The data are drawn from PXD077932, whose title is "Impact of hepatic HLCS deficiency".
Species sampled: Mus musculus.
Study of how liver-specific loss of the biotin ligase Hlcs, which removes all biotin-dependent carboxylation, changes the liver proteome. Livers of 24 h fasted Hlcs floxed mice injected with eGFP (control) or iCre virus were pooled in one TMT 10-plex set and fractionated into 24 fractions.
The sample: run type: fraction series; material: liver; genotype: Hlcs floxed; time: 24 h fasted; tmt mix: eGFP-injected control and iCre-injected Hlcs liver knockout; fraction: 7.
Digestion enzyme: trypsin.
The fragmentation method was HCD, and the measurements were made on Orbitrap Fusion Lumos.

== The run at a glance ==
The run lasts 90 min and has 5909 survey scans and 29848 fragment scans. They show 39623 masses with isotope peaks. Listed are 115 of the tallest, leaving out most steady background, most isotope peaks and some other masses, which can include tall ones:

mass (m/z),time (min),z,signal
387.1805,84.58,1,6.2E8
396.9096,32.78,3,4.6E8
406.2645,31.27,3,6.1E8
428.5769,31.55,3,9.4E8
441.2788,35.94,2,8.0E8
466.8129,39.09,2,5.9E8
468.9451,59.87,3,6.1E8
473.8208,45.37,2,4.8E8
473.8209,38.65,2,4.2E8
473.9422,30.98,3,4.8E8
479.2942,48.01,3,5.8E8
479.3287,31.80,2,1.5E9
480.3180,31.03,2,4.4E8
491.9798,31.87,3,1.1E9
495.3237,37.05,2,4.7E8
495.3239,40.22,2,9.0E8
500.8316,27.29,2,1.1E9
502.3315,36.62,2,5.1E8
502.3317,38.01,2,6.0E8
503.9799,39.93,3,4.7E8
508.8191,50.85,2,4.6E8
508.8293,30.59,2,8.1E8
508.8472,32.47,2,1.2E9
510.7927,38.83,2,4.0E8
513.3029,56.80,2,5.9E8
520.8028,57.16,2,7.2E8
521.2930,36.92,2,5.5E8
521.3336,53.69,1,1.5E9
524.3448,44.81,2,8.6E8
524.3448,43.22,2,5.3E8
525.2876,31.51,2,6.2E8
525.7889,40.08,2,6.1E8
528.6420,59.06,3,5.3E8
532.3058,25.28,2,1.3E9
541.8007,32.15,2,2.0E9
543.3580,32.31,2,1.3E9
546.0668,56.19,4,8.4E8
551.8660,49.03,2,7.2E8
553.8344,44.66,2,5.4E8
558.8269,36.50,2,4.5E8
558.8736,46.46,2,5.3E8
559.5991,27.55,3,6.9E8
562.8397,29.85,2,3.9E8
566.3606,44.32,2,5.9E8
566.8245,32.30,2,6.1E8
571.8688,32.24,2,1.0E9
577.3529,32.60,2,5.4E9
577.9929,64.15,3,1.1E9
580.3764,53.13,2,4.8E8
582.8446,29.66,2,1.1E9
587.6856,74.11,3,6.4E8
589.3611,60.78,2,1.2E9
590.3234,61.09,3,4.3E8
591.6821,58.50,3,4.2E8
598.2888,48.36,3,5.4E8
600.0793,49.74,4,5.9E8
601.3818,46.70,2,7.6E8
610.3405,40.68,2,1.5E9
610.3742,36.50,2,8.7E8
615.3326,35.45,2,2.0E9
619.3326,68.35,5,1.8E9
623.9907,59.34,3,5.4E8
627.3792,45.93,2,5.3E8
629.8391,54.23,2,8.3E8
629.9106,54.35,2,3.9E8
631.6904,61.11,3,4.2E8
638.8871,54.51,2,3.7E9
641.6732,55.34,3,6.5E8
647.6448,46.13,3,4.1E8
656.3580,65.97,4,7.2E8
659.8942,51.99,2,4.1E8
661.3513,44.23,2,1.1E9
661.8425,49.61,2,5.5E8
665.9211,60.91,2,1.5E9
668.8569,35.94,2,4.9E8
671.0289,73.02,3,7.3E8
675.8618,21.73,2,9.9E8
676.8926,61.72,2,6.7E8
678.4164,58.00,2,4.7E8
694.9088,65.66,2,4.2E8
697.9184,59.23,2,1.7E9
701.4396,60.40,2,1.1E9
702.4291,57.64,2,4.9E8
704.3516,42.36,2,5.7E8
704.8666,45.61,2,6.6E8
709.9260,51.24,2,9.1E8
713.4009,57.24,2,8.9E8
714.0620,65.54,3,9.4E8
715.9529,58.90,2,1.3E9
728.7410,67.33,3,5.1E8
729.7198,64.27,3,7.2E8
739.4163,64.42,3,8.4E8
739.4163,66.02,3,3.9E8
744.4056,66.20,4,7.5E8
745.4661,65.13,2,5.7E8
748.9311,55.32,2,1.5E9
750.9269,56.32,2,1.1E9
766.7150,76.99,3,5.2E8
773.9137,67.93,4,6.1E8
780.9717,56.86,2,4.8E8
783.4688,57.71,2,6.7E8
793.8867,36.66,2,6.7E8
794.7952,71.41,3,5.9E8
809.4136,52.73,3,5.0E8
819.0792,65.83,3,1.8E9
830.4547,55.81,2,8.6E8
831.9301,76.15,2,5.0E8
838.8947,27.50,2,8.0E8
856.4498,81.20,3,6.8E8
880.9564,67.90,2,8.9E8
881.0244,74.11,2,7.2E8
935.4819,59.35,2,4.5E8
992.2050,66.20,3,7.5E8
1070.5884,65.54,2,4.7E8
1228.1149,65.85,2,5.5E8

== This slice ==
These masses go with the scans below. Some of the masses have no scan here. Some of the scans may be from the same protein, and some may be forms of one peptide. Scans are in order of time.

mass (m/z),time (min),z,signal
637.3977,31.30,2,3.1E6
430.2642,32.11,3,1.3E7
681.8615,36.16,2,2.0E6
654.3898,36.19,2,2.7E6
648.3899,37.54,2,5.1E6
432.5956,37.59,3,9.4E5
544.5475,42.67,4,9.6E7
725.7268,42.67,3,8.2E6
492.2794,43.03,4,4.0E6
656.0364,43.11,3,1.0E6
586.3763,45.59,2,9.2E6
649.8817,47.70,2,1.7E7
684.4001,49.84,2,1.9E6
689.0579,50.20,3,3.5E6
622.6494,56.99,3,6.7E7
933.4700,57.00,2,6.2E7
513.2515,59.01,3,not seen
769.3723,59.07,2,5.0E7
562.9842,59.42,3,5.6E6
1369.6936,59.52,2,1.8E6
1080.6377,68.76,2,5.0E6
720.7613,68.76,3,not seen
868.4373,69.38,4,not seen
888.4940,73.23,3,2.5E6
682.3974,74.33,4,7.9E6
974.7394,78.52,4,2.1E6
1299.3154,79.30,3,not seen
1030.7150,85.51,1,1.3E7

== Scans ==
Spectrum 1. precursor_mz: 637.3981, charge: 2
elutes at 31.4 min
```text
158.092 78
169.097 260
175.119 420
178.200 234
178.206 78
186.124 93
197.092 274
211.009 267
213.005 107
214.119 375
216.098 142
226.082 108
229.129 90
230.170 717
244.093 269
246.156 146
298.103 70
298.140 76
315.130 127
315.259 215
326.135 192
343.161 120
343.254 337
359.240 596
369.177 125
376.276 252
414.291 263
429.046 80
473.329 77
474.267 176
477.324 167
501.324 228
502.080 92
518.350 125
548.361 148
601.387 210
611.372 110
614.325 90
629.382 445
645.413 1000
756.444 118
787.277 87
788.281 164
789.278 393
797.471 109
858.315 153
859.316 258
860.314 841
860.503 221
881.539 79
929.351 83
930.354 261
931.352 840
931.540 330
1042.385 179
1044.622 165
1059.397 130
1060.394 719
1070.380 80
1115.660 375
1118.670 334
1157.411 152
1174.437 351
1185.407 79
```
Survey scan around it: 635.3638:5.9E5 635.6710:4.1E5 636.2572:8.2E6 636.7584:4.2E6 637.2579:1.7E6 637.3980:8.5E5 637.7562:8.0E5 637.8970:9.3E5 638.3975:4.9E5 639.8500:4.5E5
Proposed sequence: (tmt)-LASQPATK(tmt)
ID confidence: 99%
From: Acetyl-CoA acetyltransferase, mitochondrial (Acat1, Q8QZT1)
Explained peaks:
376.276  y1
477.324  y2
548.361  y3
645.413  y4
860.503  y6
931.540  y7
343.254  b1
414.291  b2
501.324  b3
629.382  b4
797.471  b6
756.444  y5-NH3
611.372  b4-H2O
315.259  a1
473.329  a3
601.387  a4
230.170  intact tag

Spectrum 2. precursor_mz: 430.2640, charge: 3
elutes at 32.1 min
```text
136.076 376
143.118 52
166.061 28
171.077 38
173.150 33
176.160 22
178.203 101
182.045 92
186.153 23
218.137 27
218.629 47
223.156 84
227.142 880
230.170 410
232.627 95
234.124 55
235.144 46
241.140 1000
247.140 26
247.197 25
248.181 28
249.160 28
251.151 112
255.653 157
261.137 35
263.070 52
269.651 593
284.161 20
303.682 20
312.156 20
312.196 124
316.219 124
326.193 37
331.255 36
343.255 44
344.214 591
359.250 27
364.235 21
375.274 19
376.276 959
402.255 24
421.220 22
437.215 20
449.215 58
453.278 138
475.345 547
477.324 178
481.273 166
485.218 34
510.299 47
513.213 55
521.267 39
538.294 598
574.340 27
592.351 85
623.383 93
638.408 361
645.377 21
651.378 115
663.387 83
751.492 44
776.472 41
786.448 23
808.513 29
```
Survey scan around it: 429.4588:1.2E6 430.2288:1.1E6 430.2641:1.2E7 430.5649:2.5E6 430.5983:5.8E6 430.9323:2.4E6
Proposed sequence: (tmt)-NHGLYVK(tmt)
ID confidence: 99%
From: Neutral alpha-glucosidase AB (Ganab, Q8BHN3)
Explained peaks:
376.276  y1
475.345  y2
638.408  y3
751.492  y4
808.513  y5
344.214  b1
481.273  b2
241.140  b2++
538.294  b3
269.651  b3++
651.378  b4
326.193  b4++
359.250  y1-NH3
232.627  b2-NH3++
521.267  b3-NH3
261.137  b3-NH3++
316.219  a1
453.278  a2
510.299  a3
623.383  a4
136.076  imm(Y)
230.170  intact tag

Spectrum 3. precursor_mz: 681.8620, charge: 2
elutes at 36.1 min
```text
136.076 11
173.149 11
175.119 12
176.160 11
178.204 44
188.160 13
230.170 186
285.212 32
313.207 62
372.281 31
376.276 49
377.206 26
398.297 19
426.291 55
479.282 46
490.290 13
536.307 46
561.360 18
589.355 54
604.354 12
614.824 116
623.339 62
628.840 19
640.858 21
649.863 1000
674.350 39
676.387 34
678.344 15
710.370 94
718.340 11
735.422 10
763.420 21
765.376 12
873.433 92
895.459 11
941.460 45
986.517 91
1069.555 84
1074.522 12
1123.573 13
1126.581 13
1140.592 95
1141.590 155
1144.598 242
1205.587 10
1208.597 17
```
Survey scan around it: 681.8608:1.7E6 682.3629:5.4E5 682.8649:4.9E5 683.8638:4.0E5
Proposed sequence: (tmt)-M(ox)LYSSC(cam)K(tmt)
ID confidence: 99%
From: Twinfilin-1 (Twf1, Q91YR1) (or a close relative)
Explained peaks:
376.276  y1
536.307  y2
623.339  y3
710.370  y4
873.433  y5
986.517  y6
377.206  b1
490.290  b2
426.291  b2-CH4SO
589.355  b3-CH4SO
676.387  b4-CH4SO
763.420  b5-CH4SO
649.863  prec-CH4SO++
136.076  imm(Y)
230.170  intact tag

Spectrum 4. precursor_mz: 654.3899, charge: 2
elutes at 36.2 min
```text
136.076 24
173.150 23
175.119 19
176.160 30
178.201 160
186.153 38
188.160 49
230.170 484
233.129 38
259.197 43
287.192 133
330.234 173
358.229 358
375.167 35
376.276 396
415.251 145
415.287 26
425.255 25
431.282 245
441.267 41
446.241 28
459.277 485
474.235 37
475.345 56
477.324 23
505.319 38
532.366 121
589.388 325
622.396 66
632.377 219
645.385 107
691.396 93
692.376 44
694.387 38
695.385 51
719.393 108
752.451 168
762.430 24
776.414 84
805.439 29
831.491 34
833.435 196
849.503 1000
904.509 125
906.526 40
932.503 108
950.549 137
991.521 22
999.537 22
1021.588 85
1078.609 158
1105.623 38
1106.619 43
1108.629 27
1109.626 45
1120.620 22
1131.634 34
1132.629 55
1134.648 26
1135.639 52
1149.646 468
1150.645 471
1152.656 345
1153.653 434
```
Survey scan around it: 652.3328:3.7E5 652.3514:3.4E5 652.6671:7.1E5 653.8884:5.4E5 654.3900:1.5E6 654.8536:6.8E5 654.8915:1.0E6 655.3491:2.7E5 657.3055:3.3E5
Proposed sequence: (tmt)-GATPYGGVK(tmt)
ID confidence: 99%
From: Acetyl-CoA acetyltransferase, mitochondrial (Acat1, Q8QZT1)
Explained peaks:
376.276  y1
475.345  y2
532.366  y3
589.388  y4
752.451  y5
849.503  y6
425.255  y6++
950.549  y7
1021.588  y8
287.192  b1
358.229  b2
459.277  b3
719.393  b5
776.414  b6
833.435  b7
932.503  b8
441.267  b3-H2O
259.197  a1
330.234  a2
431.282  a3
691.396  a5
805.439  a7
904.509  a8
645.385  prec-H2O++
375.167  PYGG internal
474.235  PYGGV internal
136.076  imm(Y)
230.170  intact tag

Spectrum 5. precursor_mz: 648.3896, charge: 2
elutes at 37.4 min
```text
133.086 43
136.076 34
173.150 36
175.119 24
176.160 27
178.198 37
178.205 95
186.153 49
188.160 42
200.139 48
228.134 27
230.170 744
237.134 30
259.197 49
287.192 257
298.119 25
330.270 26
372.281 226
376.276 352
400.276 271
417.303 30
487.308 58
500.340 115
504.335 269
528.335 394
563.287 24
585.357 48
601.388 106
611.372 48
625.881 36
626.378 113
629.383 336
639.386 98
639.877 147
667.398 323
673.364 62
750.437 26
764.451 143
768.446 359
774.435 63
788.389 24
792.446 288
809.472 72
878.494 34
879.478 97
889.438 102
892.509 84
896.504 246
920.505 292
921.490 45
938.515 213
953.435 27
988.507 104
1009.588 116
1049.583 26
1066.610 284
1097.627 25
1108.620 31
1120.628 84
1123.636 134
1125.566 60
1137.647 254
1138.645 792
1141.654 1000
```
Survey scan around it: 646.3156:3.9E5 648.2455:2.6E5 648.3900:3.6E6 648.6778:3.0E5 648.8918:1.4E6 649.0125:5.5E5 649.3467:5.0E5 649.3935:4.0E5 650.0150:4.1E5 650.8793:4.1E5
Proposed sequence: (tmt)-GLQTYQK(tmt)
ID confidence: 99%
From: Immunity-related GTPase family M protein 3 (Igtp, Q9DCE9)
Explained peaks:
376.276  y1
504.335  y2
667.398  y3
768.446  y4
896.504  y5
1009.588  y6
287.192  b1
400.276  b2
528.335  b3
629.383  b4
792.446  b5
920.505  b6
487.308  y2-NH3
750.437  y4-H2O
878.494  y5-H2O
879.478  y5-NH3
611.372  b4-H2O
774.435  b5-H2O
259.197  a1
372.281  a2
500.340  a3
601.388  a4
764.451  a5
892.509  a6
639.386  prec-H2O++
639.877  prec-NH3++
136.076  imm(Y)
230.170  intact tag

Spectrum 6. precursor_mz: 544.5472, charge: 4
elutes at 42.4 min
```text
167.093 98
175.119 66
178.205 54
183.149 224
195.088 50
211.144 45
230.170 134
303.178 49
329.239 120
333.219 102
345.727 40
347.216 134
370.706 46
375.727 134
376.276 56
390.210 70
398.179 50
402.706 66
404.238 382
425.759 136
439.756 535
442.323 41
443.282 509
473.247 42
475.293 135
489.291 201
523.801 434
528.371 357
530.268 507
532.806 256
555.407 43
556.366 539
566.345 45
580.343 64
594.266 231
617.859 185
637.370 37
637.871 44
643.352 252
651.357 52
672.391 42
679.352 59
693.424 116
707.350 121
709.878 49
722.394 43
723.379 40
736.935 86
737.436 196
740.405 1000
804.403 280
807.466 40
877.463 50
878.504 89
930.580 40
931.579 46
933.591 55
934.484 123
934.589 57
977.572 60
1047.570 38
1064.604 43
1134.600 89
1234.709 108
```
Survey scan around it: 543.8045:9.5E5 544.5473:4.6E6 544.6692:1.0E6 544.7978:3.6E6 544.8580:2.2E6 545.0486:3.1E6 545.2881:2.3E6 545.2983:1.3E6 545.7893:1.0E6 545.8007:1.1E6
Proposed sequence: (tmt)-VNIHGGAVSLGHPIGM(ox)SGAR
ID confidence: 99%
From: Acetyl-CoA acetyltransferase, mitochondrial (Acat1, Q8QZT1)
Explained peaks:
175.119  y1
303.178  y3
390.210  y4
594.266  y6
707.350  y7
804.403  y8
402.706  y8++
329.239  b1
443.282  b2
556.366  b3
693.424  b4
347.216  b4++
375.727  b5++
807.466  b6
404.238  b6++
878.504  b7
439.756  b7++
977.572  b8
489.291  b8++
1064.604  b9
532.806  b9++
1234.709  b11
617.859  b11++
473.247  y5-CH4SO
530.268  y6-CH4SO
643.352  y7-CH4SO
740.405  y8-CH4SO
370.706  y8-CH4SO++
877.463  y9-CH4SO
934.484  y10-CH4SO
1134.600  y12-CH4SO
1047.570  b9-NH3
523.801  b9-H2O++
580.343  b10-H2O++
528.371  a3
167.093  HG-CO internal
183.149  PI-CO internal
195.088  HG internal
211.144  PI internal
230.170  intact tag

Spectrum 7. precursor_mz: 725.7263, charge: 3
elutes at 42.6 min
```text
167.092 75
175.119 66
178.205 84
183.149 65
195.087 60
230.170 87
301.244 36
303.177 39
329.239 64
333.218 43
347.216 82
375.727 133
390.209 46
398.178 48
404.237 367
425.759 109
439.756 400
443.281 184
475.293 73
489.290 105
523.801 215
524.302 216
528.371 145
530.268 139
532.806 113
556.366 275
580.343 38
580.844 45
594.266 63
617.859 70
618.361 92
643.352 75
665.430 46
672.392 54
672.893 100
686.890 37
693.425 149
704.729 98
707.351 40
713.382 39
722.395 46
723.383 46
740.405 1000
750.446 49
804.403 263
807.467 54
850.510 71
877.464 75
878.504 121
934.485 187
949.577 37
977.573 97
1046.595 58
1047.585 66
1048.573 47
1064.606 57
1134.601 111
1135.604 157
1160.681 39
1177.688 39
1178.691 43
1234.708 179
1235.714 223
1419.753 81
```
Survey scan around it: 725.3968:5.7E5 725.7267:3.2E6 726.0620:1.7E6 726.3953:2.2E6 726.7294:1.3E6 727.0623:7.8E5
Same neutral mass as scan 6, at another charge and at about the same time. Recurring here: that scan's b11, b11++, y1, y3, y4, y6, y7 and y8.
Proposed sequence: (tmt)-VNIHGGAVSLGHPIGM(ox)SGAR
ID confidence: 99%
From: Acetyl-CoA acetyltransferase, mitochondrial (Acat1, Q8QZT1)
Explained peaks:
175.119  y1
303.177  y3
390.209  y4
594.266  y6
707.351  y7
804.403  y8
329.239  b1
443.281  b2
556.366  b3
693.425  b4
347.216  b4++
750.446  b5
375.727  b5++
807.467  b6
404.237  b6++
878.504  b7
439.756  b7++
977.573  b8
489.290  b8++
1064.606  b9
532.806  b9++
1177.688  b10
1234.708  b11
617.859  b11++
530.268  y6-CH4SO
643.352  y7-CH4SO
740.405  y8-CH4SO
877.464  y9-CH4SO
934.485  y10-CH4SO
1134.601  y12-CH4SO
1046.595  b9-H2O
1047.585  b9-NH3
523.801  b9-H2O++
580.343  b10-H2O++
301.244  a1
528.371  a3
665.430  a4
850.510  a7
949.577  a8
167.092  HG-CO internal
195.087  HG internal
230.170  intact tag
524.302  b9-H2O++ M+1
580.844  b10-H2O++ M+1
618.361  b11++ M+1
1178.691  b10 M+1
1235.714  b11 M+1

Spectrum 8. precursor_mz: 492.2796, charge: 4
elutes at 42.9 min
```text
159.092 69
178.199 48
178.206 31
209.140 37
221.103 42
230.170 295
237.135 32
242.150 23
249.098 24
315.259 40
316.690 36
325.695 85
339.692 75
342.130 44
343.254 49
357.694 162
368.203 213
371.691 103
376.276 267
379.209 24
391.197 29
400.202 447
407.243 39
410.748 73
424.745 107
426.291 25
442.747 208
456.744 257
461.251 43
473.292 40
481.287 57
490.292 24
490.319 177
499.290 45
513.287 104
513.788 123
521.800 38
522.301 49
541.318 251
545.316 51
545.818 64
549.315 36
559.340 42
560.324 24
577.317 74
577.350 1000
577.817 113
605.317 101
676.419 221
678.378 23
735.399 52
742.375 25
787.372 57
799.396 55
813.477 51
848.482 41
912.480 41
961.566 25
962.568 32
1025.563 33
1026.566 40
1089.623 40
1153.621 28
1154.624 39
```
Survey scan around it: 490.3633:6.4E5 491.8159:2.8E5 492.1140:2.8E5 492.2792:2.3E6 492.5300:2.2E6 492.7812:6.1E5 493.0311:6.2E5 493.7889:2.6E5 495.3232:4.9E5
Proposed sequence: (tmt)-LM(ox)DHGIIQHVSNK(tmt)
ID confidence: 99%
From: DEP domain-containing mTOR-interacting protein (Deptor, Q570Y9)
Explained peaks:
376.276  y1
490.319  y2
577.350  y3
676.419  y4
813.477  y5
407.243  y5++
343.254  b1
490.292  b2
605.317  b3
742.375  b4
371.691  b4++
799.396  b5
400.202  b5++
912.480  b6
456.744  b6++
1025.563  b7
513.287  b7++
1153.621  b8
577.317  b8++
473.292  y2-NH3
559.340  y3-H2O
560.324  y3-NH3
426.291  b2-CH4SO
541.318  b3-CH4SO
678.378  b4-CH4SO
735.399  b5-CH4SO
391.197  b5-H2O++
848.482  b6-CH4SO
961.566  b7-CH4SO
1089.623  b8-CH4SO
315.259  a1
209.140  HV-CO internal
237.135  HV internal
242.150  IQ internal
379.209  IQH internal
230.170  intact tag
513.788  b7++ M+1
1026.566  b7 M+1
1154.624  b8 M+1

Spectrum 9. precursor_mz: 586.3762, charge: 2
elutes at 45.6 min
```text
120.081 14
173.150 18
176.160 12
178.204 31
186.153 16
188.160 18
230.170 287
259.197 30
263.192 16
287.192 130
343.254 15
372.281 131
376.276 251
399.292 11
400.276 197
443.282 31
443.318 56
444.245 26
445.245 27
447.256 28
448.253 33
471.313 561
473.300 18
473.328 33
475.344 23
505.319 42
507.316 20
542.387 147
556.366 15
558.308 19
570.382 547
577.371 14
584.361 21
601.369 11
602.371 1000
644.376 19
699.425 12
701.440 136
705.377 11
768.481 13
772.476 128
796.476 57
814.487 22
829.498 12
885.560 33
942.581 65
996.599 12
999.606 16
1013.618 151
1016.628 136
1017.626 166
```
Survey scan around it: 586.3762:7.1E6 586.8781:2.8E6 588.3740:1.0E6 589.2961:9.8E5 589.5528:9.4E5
Proposed sequence: (tmt)-GIAVPEK(tmt)
ID confidence: 99%
From: Serine--tRNA ligase, cytoplasmic (Sars1, P26638)
Explained peaks:
376.276  y1
505.319  y2
602.371  y3
701.440  y4
772.476  y5
885.560  y6
443.282  y6++
287.192  b1
400.276  b2
471.313  b3
570.382  b4
796.476  b6
584.361  y3-H2O
259.197  a1
372.281  a2
443.318  a3
542.387  a4
768.481  a6
577.371  prec-H2O++
230.170  intact tag

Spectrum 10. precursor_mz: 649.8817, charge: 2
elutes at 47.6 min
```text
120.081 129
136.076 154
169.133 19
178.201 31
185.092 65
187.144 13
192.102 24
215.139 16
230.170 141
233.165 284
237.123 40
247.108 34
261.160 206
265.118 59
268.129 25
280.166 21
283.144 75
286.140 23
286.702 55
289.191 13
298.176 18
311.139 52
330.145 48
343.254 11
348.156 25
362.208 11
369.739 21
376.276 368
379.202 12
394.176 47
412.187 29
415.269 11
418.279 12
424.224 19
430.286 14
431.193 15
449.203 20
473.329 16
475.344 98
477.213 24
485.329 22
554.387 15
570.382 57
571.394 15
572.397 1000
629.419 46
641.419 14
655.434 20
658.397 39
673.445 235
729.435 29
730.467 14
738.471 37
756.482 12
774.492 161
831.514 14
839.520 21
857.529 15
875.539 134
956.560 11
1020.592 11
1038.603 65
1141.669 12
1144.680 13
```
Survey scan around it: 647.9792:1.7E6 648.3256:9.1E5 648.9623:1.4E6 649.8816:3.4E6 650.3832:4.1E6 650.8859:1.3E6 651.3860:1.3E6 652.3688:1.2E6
Proposed sequence: IFYTTTPVK(tmt)
ID confidence: 99%
From: Endoribonuclease LACTB2 (Lactb2, Q99KR3)
Explained peaks:
376.276  y1
475.344  y2
572.397  y3
673.445  y4
774.492  y5
875.539  y6
1038.603  y7
261.160  b2
424.224  b3
554.387  y3-H2O
655.434  y4-H2O
756.482  y5-H2O
857.529  y6-H2O
1020.592  y7-H2O
233.165  a2
237.123  YT-CO internal
247.108  YT-H2O internal
265.118  YT internal
280.166  TPV-H2O internal
283.144  FY-CO internal
298.176  TPV internal
311.139  FY internal
394.176  FYT-H2O internal
412.187  FYT internal
120.081  imm(F)
136.076  imm(Y)
230.170  intact tag

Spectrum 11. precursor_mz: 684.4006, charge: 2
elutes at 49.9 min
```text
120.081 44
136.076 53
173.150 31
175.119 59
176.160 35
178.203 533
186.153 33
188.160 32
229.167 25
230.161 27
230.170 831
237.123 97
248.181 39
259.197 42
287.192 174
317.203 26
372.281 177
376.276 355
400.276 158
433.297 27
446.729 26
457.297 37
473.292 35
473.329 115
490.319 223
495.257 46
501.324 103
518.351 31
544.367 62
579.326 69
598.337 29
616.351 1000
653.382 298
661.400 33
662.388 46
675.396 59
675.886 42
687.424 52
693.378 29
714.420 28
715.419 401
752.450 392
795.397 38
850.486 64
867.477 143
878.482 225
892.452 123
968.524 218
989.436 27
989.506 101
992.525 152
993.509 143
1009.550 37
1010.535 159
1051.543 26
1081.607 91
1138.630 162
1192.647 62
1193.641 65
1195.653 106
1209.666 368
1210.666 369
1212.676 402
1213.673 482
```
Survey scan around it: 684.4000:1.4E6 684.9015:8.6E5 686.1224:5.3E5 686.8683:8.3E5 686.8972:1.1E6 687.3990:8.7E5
Proposed sequence: (tmt)-GLTDVYNK(tmt)
ID confidence: 99%
From: Acetyl-CoA acetyltransferase, mitochondrial (Acat1, Q8QZT1)
Explained peaks:
376.276  y1
490.319  y2
653.382  y3
752.450  y4
867.477  y5
968.524  y6
1081.607  y7
287.192  b1
400.276  b2
501.324  b3
616.351  b4
715.419  b5
878.482  b6
992.525  b7
473.292  y2-NH3
598.337  b4-H2O
259.197  a1
372.281  a2
473.329  a3
687.424  a5
850.486  a6
675.396  prec-H2O++
675.886  prec-NH3++
136.076  imm(Y)
230.170  intact tag

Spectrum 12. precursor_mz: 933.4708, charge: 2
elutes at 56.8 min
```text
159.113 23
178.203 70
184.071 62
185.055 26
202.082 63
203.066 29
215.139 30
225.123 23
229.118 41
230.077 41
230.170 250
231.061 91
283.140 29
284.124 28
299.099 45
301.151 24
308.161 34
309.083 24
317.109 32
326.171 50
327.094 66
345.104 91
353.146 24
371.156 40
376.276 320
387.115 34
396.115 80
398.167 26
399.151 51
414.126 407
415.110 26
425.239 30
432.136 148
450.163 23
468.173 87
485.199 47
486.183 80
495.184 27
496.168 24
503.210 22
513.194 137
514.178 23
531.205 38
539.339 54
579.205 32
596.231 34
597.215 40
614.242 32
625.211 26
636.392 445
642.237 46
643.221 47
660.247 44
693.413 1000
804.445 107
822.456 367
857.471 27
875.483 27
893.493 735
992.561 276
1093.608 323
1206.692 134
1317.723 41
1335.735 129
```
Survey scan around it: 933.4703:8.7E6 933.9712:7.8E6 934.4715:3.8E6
Proposed sequence: DDNSVELTVAEGPYK(tmt)
ID confidence: 99%
From: Neutral alpha-glucosidase AB (Ganab, Q8BHN3)
Explained peaks:
376.276  y1
539.339  y2
636.392  y3
693.413  y4
822.456  y5
893.493  y6
992.561  y7
1093.608  y8
1206.692  y9
1335.735  y10
231.061  b2
345.104  b3
432.136  b4
531.205  b5
660.247  b6
804.445  y5-H2O
875.483  y6-H2O
1317.723  y10-H2O
327.094  b3-H2O
414.126  b4-H2O
415.110  b4-NH3
513.194  b5-H2O
514.178  b5-NH3
642.237  b6-H2O
643.221  b6-NH3
203.066  a2
317.109  a3
503.210  a5
184.071  NS-H2O internal
202.082  NS internal
215.139  LT internal
229.118  VE internal
230.077  DN internal
283.140  NSV-H2O internal
284.124  EGP internal
301.151  NSV internal
230.170  intact tag

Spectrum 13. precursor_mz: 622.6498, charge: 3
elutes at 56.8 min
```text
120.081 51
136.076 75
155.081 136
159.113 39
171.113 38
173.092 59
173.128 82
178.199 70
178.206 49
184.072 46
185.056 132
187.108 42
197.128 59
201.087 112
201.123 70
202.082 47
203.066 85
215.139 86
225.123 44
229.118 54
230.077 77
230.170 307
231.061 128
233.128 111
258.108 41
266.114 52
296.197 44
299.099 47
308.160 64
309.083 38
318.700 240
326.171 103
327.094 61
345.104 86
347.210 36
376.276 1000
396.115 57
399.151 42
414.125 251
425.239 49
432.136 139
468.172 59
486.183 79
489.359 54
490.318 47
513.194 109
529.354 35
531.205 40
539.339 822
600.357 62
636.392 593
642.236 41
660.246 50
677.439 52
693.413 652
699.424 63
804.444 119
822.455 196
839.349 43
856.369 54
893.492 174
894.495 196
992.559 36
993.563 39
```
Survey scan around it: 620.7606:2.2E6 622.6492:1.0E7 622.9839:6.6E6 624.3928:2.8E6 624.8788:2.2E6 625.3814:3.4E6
Same neutral mass as scan 12, at another charge and at about the same time. The peaks in common include that scan's b6, y1, y2, y3, y4, y5, y6 and y7.
Proposed sequence: DDNSVELTVAEGPYK(tmt)
ID confidence: 99%
From: Neutral alpha-glucosidase AB (Ganab, Q8BHN3)
Explained peaks:
376.276  y1
539.339  y2
636.392  y3
318.700  y3++
693.413  y4
347.210  y4++
822.455  y5
893.492  y6
992.559  y7
231.061  b2
345.104  b3
432.136  b4
531.205  b5
660.246  b6
804.444  y5-H2O
327.094  b3-H2O
414.125  b4-H2O
513.194  b5-H2O
642.236  b6-H2O
856.369  b8-H2O
203.066  a2
155.081  GP internal
159.113  SV-CO internal
171.113  VA internal
173.092  AE-CO internal
173.128  TV-CO internal
184.072  NS-H2O internal
187.108  SV internal
197.128  LT-H2O internal
201.087  AE internal
201.123  TV internal
202.082  NS internal
215.139  LT internal
229.118  VE internal
230.077  DN internal
258.108  AEG internal
136.076  imm(Y)
230.170  intact tag
894.495  y6 M+1
993.563  y7 M+1

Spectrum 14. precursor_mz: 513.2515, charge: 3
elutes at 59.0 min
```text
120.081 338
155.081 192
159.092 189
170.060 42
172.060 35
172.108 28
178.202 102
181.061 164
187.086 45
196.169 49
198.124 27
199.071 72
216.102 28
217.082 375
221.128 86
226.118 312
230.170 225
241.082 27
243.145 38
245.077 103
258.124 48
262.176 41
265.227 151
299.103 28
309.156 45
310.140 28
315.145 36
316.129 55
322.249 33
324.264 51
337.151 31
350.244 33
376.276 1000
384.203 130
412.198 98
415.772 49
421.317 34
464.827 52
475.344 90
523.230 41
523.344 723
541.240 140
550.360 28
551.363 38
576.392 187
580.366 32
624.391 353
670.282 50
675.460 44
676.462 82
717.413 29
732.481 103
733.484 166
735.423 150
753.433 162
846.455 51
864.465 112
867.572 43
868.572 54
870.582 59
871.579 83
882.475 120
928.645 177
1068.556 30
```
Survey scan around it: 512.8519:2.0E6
Proposed sequence: DEPGAWEETFK(tmt)
ID confidence: 99%
From: Neutral alpha-glucosidase AB (Ganab, Q8BHN3)
Explained peaks:
376.276  y1
523.344  y2
262.176  y2++
624.391  y3
753.433  y4
882.475  y5
1068.556  y6
245.077  b2
735.423  y4-H2O
864.465  y5-H2O
217.082  a2
155.081  PG internal
226.118  PGA internal
258.124  AW internal
315.145  GAW internal
316.129  WE internal
412.198  PGAW internal
541.240  PGAWE internal
670.282  PGAWEE internal
120.081  imm(F)
159.092  imm(W)
230.170  intact tag

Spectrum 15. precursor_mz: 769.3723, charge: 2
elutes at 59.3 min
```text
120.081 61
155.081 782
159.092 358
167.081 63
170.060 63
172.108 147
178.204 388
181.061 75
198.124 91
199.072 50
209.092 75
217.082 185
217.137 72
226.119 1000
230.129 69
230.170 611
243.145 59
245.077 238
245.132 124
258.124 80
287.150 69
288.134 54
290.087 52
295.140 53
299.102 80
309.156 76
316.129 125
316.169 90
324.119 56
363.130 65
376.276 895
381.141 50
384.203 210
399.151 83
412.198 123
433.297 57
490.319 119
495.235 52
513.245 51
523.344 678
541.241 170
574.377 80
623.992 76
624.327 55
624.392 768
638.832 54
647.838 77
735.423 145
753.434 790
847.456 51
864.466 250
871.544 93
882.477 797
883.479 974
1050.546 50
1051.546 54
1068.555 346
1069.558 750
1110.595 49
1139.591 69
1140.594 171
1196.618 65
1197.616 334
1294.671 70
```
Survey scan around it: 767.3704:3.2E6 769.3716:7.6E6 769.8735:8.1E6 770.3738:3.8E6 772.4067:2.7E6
The same neutral mass as scan 14, at another charge and at about the same time. Shared peaks include scan 14's b2, y1, y2, y3, y4, y5 and y6.
Proposed sequence: DEPGAWEETFK(tmt)
ID confidence: 99%
From: Neutral alpha-glucosidase AB (Ganab, Q8BHN3)
Explained peaks:
376.276  y1
523.344  y2
624.392  y3
753.434  y4
882.477  y5
1068.555  y6
1139.591  y7
1196.618  y8
245.077  b2
399.151  b4
735.423  y4-H2O
864.466  y5-H2O
1050.546  y6-H2O
324.119  b3-H2O
381.141  b4-H2O
217.082  a2
155.081  PG internal
226.119  PGA internal
230.129  AW-CO internal
258.124  AW internal
288.134  WE-CO internal
316.129  WE internal
412.198  PGAW internal
541.241  PGAWE internal
120.081  imm(F)
159.092  imm(W)
230.170  intact tag
1051.546  y6-H2O M+1

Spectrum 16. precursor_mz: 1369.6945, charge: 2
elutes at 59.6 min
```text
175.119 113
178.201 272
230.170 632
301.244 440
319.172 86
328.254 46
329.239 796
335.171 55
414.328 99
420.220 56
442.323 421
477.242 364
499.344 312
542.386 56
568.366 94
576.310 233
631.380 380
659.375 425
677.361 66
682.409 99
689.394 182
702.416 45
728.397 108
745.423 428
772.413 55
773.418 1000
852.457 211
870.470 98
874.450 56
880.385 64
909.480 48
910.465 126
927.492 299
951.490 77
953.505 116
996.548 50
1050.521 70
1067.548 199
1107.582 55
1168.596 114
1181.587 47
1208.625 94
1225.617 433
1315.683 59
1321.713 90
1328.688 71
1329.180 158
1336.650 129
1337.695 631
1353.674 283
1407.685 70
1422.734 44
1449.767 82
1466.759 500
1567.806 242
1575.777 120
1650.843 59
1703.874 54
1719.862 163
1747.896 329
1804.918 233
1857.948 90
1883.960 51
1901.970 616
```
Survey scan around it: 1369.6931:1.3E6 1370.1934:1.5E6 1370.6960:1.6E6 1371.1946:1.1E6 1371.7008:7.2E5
Proposed sequence: (tmt)-VLGC(cam)NPGPM(ox)TLQGTNTYLVGTGSR
ID confidence: 99%
From: Endoribonuclease LACTB2 (Lactb2, Q99KR3)
Explained peaks:
175.119  y1
319.172  y3
420.220  y4
477.242  y5
576.310  y6
689.394  y7
852.457  y8
953.505  y9
1067.548  y10
1168.596  y11
1225.617  y12
1353.674  y13
1466.759  y14
1567.806  y15
329.239  b1
442.323  b2
499.344  b3
659.375  b4
773.418  b5
870.470  b6
927.492  b7
1050.521  y10-NH3
1336.650  y13-NH3
1650.843  y16-CH4SO
1747.896  y17-CH4SO
1804.918  y18-CH4SO
1901.970  y19-CH4SO
909.480  b7-H2O
910.465  b7-NH3
1107.582  b9-CH4SO
1208.625  b10-CH4SO
1321.713  b11-CH4SO
1449.767  b12-CH4SO
301.244  a1
414.328  a2
631.380  a4
745.423  a5
1337.695  prec-CH4SO++
230.170  intact tag

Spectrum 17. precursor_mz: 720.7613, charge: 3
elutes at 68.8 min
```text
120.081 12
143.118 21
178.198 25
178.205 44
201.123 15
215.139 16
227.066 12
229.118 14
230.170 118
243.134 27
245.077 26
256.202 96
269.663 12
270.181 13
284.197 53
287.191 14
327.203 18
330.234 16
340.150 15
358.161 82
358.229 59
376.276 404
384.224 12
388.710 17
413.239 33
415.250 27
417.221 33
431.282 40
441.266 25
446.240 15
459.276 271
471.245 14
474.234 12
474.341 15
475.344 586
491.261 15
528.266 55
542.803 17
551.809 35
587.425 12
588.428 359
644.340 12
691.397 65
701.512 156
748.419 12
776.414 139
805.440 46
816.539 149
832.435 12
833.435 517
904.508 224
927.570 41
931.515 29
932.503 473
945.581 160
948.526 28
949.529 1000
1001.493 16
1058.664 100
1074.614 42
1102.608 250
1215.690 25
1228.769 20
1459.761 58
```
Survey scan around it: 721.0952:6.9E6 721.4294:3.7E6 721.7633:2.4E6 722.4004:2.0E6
Against scan 4, the neutral mass is about 852.50 Da heavier. Recurring here: scan 4's b1, b2, b3, b6, b7, b8, y1 and y2.
Proposed sequence: (tmt)-GATPYGGVK(ac)LEDLIVK(tmt)
ID confidence: 90%
From: Acetyl-CoA acetyltransferase, mitochondrial (Acat1, Q8QZT1)
Explained peaks:
376.276  y1
475.344  y2
588.428  y3
701.512  y4
816.539  y5
945.581  y6
1058.664  y7
1228.769  y8
287.191  b1
358.229  b2
459.276  b3
776.414  b6
833.435  b7
932.503  b8
1102.608  b9
551.809  b9++
1215.690  b10
1459.761  b12
927.570  y6-H2O
441.266  b3-H2O
542.803  b9-H2O++
330.234  a2
431.282  a3
748.419  a6
805.440  a7
904.508  a8
1074.614  a9
201.123  DL-CO internal
215.139  LE-CO internal
227.066  ED-H2O internal
229.118  DL internal
243.134  LE internal
245.077  ED internal
256.202  K(ac)L-CO internal
270.181  VK(ac) internal
284.197  K(ac)L internal
327.203  GVK(ac) internal
340.150  LED-H2O internal
358.161  LED internal
384.224  GGVK(ac) internal
413.239  K(ac)LE internal
471.245  LEDL internal
474.234  PYGGV internal
528.266  K(ac)LED internal
644.340  PYGGVK(ac) internal
143.118  imm(K(ac))
230.170  intact tag

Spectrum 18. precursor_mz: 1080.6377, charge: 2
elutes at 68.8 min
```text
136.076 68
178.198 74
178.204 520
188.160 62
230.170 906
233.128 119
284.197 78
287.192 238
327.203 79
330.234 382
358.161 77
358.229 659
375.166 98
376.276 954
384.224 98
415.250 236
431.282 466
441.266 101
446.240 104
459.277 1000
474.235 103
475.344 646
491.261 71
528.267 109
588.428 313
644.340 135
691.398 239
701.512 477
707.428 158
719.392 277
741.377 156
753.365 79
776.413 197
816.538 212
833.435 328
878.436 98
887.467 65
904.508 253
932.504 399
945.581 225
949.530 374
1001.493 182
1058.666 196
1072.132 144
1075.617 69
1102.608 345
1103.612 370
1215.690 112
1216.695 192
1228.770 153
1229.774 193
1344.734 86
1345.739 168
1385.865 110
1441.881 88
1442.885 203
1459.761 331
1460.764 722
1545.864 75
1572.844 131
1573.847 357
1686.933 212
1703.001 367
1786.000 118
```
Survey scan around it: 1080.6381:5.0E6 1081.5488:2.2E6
The same neutral mass as scan 17, in a different charge state and at about the same time. Recurring here: that scan's y1, y2, y3, y4, y5, y6, y7 and y8.
Proposed sequence: (tmt)-GATPYGGVK(ac)LEDLIVK(tmt)
ID confidence: 90%
From: Acetyl-CoA acetyltransferase, mitochondrial (Acat1, Q8QZT1)
Explained peaks:
376.276  y1
475.344  y2
588.428  y3
701.512  y4
816.538  y5
945.581  y6
1058.666  y7
1228.770  y8
1441.881  y11
287.192  b1
358.229  b2
459.277  b3
719.392  b5
776.413  b6
833.435  b7
932.504  b8
1102.608  b9
1215.690  b10
1344.734  b11
1459.761  b12
1572.844  b13
441.266  b3-H2O
330.234  a2
431.282  a3
691.398  a5
904.508  a8
1072.132  prec-NH3++
284.197  K(ac)L internal
327.203  GVK(ac) internal
358.161  LED internal
375.166  PYGG internal
384.224  GGVK(ac) internal
474.235  PYGGV internal
528.267  K(ac)LED internal
644.340  PYGGVK(ac) internal
136.076  imm(Y)
230.170  intact tag
1103.612  b9 M+1
1229.774  y8 M+1

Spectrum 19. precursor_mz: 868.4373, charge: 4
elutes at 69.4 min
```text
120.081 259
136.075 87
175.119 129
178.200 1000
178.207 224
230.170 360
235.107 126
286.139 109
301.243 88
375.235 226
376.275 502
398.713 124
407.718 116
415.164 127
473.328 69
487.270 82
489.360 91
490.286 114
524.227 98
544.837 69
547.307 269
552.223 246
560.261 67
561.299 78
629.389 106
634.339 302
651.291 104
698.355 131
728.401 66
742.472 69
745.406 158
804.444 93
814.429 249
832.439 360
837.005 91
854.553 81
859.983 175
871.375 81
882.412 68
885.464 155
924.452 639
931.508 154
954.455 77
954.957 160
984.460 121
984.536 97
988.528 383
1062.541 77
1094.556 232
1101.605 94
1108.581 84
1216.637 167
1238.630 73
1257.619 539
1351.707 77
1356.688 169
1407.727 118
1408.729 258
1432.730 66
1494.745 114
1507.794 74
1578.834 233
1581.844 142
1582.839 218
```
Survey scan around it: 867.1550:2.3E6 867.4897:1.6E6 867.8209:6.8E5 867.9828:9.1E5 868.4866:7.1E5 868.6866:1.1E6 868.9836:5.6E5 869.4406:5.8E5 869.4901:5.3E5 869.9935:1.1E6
Proposed sequence: (tmt)-PYGPTSVGLDFSLPGMEHVYGIPEHADSLR
ID confidence: 99%
From: Neutral alpha-glucosidase AB (Ganab, Q8BHN3)
Explained peaks:
175.119  y1
375.235  y3
561.299  y5
698.355  y6
924.452  y8
1094.556  y10
1257.619  y11
1356.688  y12
954.455  y17++
490.286  b2
547.307  b3
745.406  b5
832.439  b6
931.508  b7
988.528  b8
1101.605  b9
1216.637  b10
814.429  b6-H2O
1432.730  b12-H2O
804.444  a6
235.107  FS internal
286.139  PTS internal
415.164  PGME internal
552.223  PGMEH internal
651.291  PGMEHV internal
120.081  imm(F)
136.075  imm(Y)
230.170  intact tag
954.957  y17++ M+1

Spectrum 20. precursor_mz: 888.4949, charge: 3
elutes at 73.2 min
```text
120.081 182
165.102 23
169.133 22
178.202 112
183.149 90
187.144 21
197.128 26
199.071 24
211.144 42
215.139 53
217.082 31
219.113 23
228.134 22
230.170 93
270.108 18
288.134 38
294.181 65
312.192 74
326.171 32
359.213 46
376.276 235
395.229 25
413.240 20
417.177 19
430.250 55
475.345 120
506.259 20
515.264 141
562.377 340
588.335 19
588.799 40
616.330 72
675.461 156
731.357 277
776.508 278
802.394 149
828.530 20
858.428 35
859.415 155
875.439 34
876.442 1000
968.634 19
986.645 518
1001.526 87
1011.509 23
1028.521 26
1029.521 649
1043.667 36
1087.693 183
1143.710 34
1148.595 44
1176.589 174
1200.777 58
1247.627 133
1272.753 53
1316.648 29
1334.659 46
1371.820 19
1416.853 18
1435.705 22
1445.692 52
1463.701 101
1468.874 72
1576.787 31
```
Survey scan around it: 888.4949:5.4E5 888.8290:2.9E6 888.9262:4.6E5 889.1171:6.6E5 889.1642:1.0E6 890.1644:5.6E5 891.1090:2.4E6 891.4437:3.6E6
Proposed sequence: (tmt)-EAWDAGK(ac)FASEITPITISVK(tmt)
ID confidence: 90%
From: Acetyl-CoA acetyltransferase, mitochondrial (Acat1, Q8QZT1)
Explained peaks:
376.276  y1
475.345  y2
562.377  y3
675.461  y4
776.508  y5
986.645  y7
1087.693  y8
1200.777  y9
1416.853  y11
359.213  b1
430.250  b2
616.330  b3
731.357  b4
802.394  b5
859.415  b6
1029.521  b7
515.264  b7++
1176.589  b8
588.799  b8++
1247.627  b9
1334.659  b10
1463.701  b11
1576.787  b12
968.634  y7-H2O
1011.509  b7-H2O
506.259  b7-H2O++
1316.648  b10-H2O
1445.692  b11-H2O
588.335  a3
1001.526  a7
1148.595  a8
1435.705  a11
183.149  PI-CO internal
187.144  IT-CO internal
197.128  IT-H2O internal
199.071  SE-H2O internal
211.144  PI internal
215.139  IT internal
217.082  SE internal
219.113  FA internal
228.134  GK(ac) internal
294.181  ITP-H2O internal
312.192  ITP internal
413.240  TPIT internal
120.081  imm(F)
230.170  intact tag

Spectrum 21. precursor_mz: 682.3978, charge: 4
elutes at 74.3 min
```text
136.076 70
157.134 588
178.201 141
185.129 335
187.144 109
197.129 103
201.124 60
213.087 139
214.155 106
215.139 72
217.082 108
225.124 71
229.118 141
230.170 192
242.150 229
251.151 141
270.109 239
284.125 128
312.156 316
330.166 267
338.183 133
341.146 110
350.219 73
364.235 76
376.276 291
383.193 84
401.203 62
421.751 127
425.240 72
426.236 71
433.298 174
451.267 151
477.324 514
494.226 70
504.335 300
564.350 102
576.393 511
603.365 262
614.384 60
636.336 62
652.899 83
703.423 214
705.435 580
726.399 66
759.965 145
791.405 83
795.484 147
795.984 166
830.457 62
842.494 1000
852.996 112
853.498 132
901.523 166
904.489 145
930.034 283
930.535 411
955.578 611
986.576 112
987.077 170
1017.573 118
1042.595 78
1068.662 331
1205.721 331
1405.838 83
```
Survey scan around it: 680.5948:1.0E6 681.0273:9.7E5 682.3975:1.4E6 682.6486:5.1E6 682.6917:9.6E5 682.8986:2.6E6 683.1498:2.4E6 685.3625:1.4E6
Proposed sequence: ALLDTLQLGPDALTVHLIHEVTK(tmt)
ID confidence: 99%
From: Neutral alpha-glucosidase AB (Ganab, Q8BHN3)
Explained peaks:
376.276  y1
477.324  y2
576.393  y3
705.435  y4
842.494  y5
421.751  y5++
955.578  y6
1068.662  y7
1205.721  y8
603.365  y8++
652.899  y9++
1405.838  y10
703.423  y10++
759.965  y11++
795.484  y12++
852.996  y13++
901.523  y14++
930.034  y15++
986.576  y16++
185.129  b2
157.134  a2
187.144  TL-CO internal
197.129  TL-H2O internal
201.124  TV internal
213.087  PD internal
214.155  LQ-CO internal
215.139  TL internal
217.082  DT internal
229.118  LD internal
242.150  LQ internal
251.151  HL internal
270.109  GPD internal
284.125  PDA internal
312.156  LDT-H2O internal
330.166  LDT internal
338.183  TVH internal
341.146  GPDA internal
350.219  VHL internal
364.235  HLI internal
383.193  LGPD internal
401.203  DALT internal
451.267  LTVH internal
230.170  intact tag
795.984  y12++ M+1
853.498  y13++ M+1
930.535  y15++ M+1
987.077  y16++ M+1

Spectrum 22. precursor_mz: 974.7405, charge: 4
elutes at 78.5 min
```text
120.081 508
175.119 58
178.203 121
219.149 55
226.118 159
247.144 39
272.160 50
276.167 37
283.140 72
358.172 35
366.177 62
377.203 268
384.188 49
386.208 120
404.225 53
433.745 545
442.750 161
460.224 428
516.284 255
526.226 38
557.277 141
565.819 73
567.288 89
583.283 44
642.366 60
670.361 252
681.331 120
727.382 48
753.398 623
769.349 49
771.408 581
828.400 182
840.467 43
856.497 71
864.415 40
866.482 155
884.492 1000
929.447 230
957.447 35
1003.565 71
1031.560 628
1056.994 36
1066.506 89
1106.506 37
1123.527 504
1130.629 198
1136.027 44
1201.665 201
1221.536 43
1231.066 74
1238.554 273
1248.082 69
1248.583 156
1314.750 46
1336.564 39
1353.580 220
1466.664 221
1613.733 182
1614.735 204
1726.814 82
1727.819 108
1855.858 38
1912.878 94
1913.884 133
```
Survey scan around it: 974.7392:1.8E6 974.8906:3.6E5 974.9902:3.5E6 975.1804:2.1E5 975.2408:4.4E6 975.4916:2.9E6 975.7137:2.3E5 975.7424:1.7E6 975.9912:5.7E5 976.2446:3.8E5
Proposed sequence: (tmt)-DDPITLFVALSPQGTAQGELFLDDGHTFNYQTR
ID confidence: 99%
From: Neutral alpha-glucosidase AB (Ganab, Q8BHN3)
Explained peaks:
175.119  y1
276.167  y2
404.225  y3
567.288  y4
681.331  y5
828.400  y6
929.447  y7
1066.506  y8
1123.527  y9
1238.554  y10
1353.580  y11
1466.664  y12
1613.733  y13
1726.814  y14
1855.858  y15
1912.878  y16
1248.082  y22++
460.224  b2
557.277  b3
670.361  b4
771.408  b5
884.492  b6
1031.560  b7
1130.629  b8
1201.665  b9
1314.750  b10
1106.506  y9-NH3
1221.536  y10-NH3
1336.564  y11-NH3
753.398  b5-H2O
866.482  b6-H2O
642.366  a4
856.497  a6
1003.565  a7
219.149  FV-CO internal
226.118  PQ internal
247.144  FV internal
272.160  ALS internal
283.140  PQG internal
358.172  QGTA internal
384.188  PQGT internal
526.226  TFNY internal
583.283  PQGTAQ internal
120.081  imm(F)
1248.583  y22++ M+1
1614.735  y13 M+1
1727.819  y14 M+1
1913.884  y16 M+1

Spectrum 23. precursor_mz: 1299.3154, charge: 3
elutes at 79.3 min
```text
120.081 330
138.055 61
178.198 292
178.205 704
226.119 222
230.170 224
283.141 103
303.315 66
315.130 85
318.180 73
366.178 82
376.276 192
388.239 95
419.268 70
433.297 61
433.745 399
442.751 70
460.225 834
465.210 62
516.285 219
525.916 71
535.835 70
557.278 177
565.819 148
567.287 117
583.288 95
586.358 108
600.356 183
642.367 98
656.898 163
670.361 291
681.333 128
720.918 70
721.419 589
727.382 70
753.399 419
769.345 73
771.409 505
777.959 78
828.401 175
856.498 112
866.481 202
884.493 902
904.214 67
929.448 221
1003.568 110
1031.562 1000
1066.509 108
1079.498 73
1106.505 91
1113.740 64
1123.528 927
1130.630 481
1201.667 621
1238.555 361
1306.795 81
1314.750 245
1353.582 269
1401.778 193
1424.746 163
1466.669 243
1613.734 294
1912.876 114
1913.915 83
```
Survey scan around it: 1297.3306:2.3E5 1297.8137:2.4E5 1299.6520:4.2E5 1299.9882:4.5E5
Same neutral mass as scan 22, in a different charge state. Shared peaks include that scan's y7, y8, y9, y10, y11, y12, y13 and y16.
Proposed sequence: (tmt)-DDPITLFVALSPQGTAQGELFLDDGHTFNYQTR
ID confidence: 99%
From: Neutral alpha-glucosidase AB (Ganab, Q8BHN3)
Explained peaks:
567.287  y4
681.333  y5
828.401  y6
929.448  y7
1066.509  y8
1123.528  y9
1238.555  y10
1353.582  y11
1466.669  y12
1613.734  y13
1912.876  y16
460.225  b2
557.278  b3
670.361  b4
771.409  b5
884.493  b6
1031.562  b7
1130.630  b8
1201.667  b9
1314.750  b10
1401.778  b11
1106.505  y9-NH3
753.399  b5-H2O
866.481  b6-H2O
642.367  a4
856.498  a6
1003.568  a7
226.119  PQ internal
283.141  PQG internal
315.130  QGE internal
318.180  FVA internal
583.288  PQGTAQ internal
120.081  imm(F)
230.170  intact tag

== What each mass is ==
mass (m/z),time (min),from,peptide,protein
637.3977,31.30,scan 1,(tmt)-LASQPATK(tmt),Acat1
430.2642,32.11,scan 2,(tmt)-NHGLYVK(tmt),Ganab
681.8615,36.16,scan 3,(tmt)-M(ox)LYSSC(cam)K(tmt),Twf1 (or a close relative)
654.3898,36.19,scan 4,(tmt)-GATPYGGVK(tmt),Acat1
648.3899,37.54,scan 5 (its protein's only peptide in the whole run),(tmt)-GLQTYQK(tmt),Igtp (rests on one peptide)
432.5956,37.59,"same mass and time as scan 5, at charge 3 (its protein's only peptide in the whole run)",(tmt)-GLQTYQK(tmt),Igtp (rests on one peptide)
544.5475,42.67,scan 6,(tmt)-VNIHGGAVSLGHPIGM(ox)SGAR,Acat1
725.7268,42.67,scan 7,(tmt)-VNIHGGAVSLGHPIGM(ox)SGAR,Acat1
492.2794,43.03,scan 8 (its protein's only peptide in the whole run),(tmt)-LM(ox)DHGIIQHVSNK(tmt),Deptor (rests on one peptide)
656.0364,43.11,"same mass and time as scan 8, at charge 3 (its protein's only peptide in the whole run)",(tmt)-LM(ox)DHGIIQHVSNK(tmt),Deptor (rests on one peptide)
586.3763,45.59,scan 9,(tmt)-GIAVPEK(tmt),Sars1
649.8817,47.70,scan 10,IFYTTTPVK(tmt),Lactb2
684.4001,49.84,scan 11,(tmt)-GLTDVYNK(tmt),Acat1
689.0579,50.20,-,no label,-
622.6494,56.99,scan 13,DDNSVELTVAEGPYK(tmt),Ganab
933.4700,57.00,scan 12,DDNSVELTVAEGPYK(tmt),Ganab
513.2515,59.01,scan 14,DEPGAWEETFK(tmt),Ganab
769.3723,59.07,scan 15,DEPGAWEETFK(tmt),Ganab
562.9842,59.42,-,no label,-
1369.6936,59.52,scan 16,(tmt)-VLGC(cam)NPGPM(ox)TLQGTNTYLVGTGSR,Lactb2
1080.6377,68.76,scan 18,(tmt)-GATPYGGVK(ac)LEDLIVK(tmt),Acat1
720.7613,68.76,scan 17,(tmt)-GATPYGGVK(ac)LEDLIVK(tmt),Acat1
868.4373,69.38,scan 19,(tmt)-PYGPTSVGLDFSLPGMEHVYGIPEHADSLR,Ganab
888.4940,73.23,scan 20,(tmt)-EAWDAGK(ac)FASEITPITISVK(tmt),Acat1
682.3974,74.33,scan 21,ALLDTLQLGPDALTVHLIHEVTK(tmt),Ganab
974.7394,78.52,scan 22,(tmt)-DDPITLFVALSPQGTAQGELFLDDGHTFNYQTR,Ganab
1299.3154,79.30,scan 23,(tmt)-DDPITLFVALSPQGTAQGELFLDDGHTFNYQTR,Ganab
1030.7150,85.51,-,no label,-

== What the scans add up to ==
- Scans 1, 4, 6, 7, 11, 17, 18 and 20: 6 peptides of Acetyl-CoA acetyltransferase, mitochondrial (Acat1, Q8QZT1). These scans cover residues 56-63, 163-178, 180-187, 221-240 and 371-390 of its 424 residues.
- Scans 2, 12, 13, 14, 15, 19, 21, 22 and 23: 6 peptides of Neutral alpha-glucosidase AB (Ganab, Q8BHN3). These scans cover residues 62-84, 134-148, 221-231, 238-267, 485-491 and 825-857 of its 944 residues.
- Scans 10 and 16: 2 peptides of Endoribonuclease LACTB2 (Lactb2, Q99KR3). These scans cover residues 18-41 and 274-282 of its 288 residues.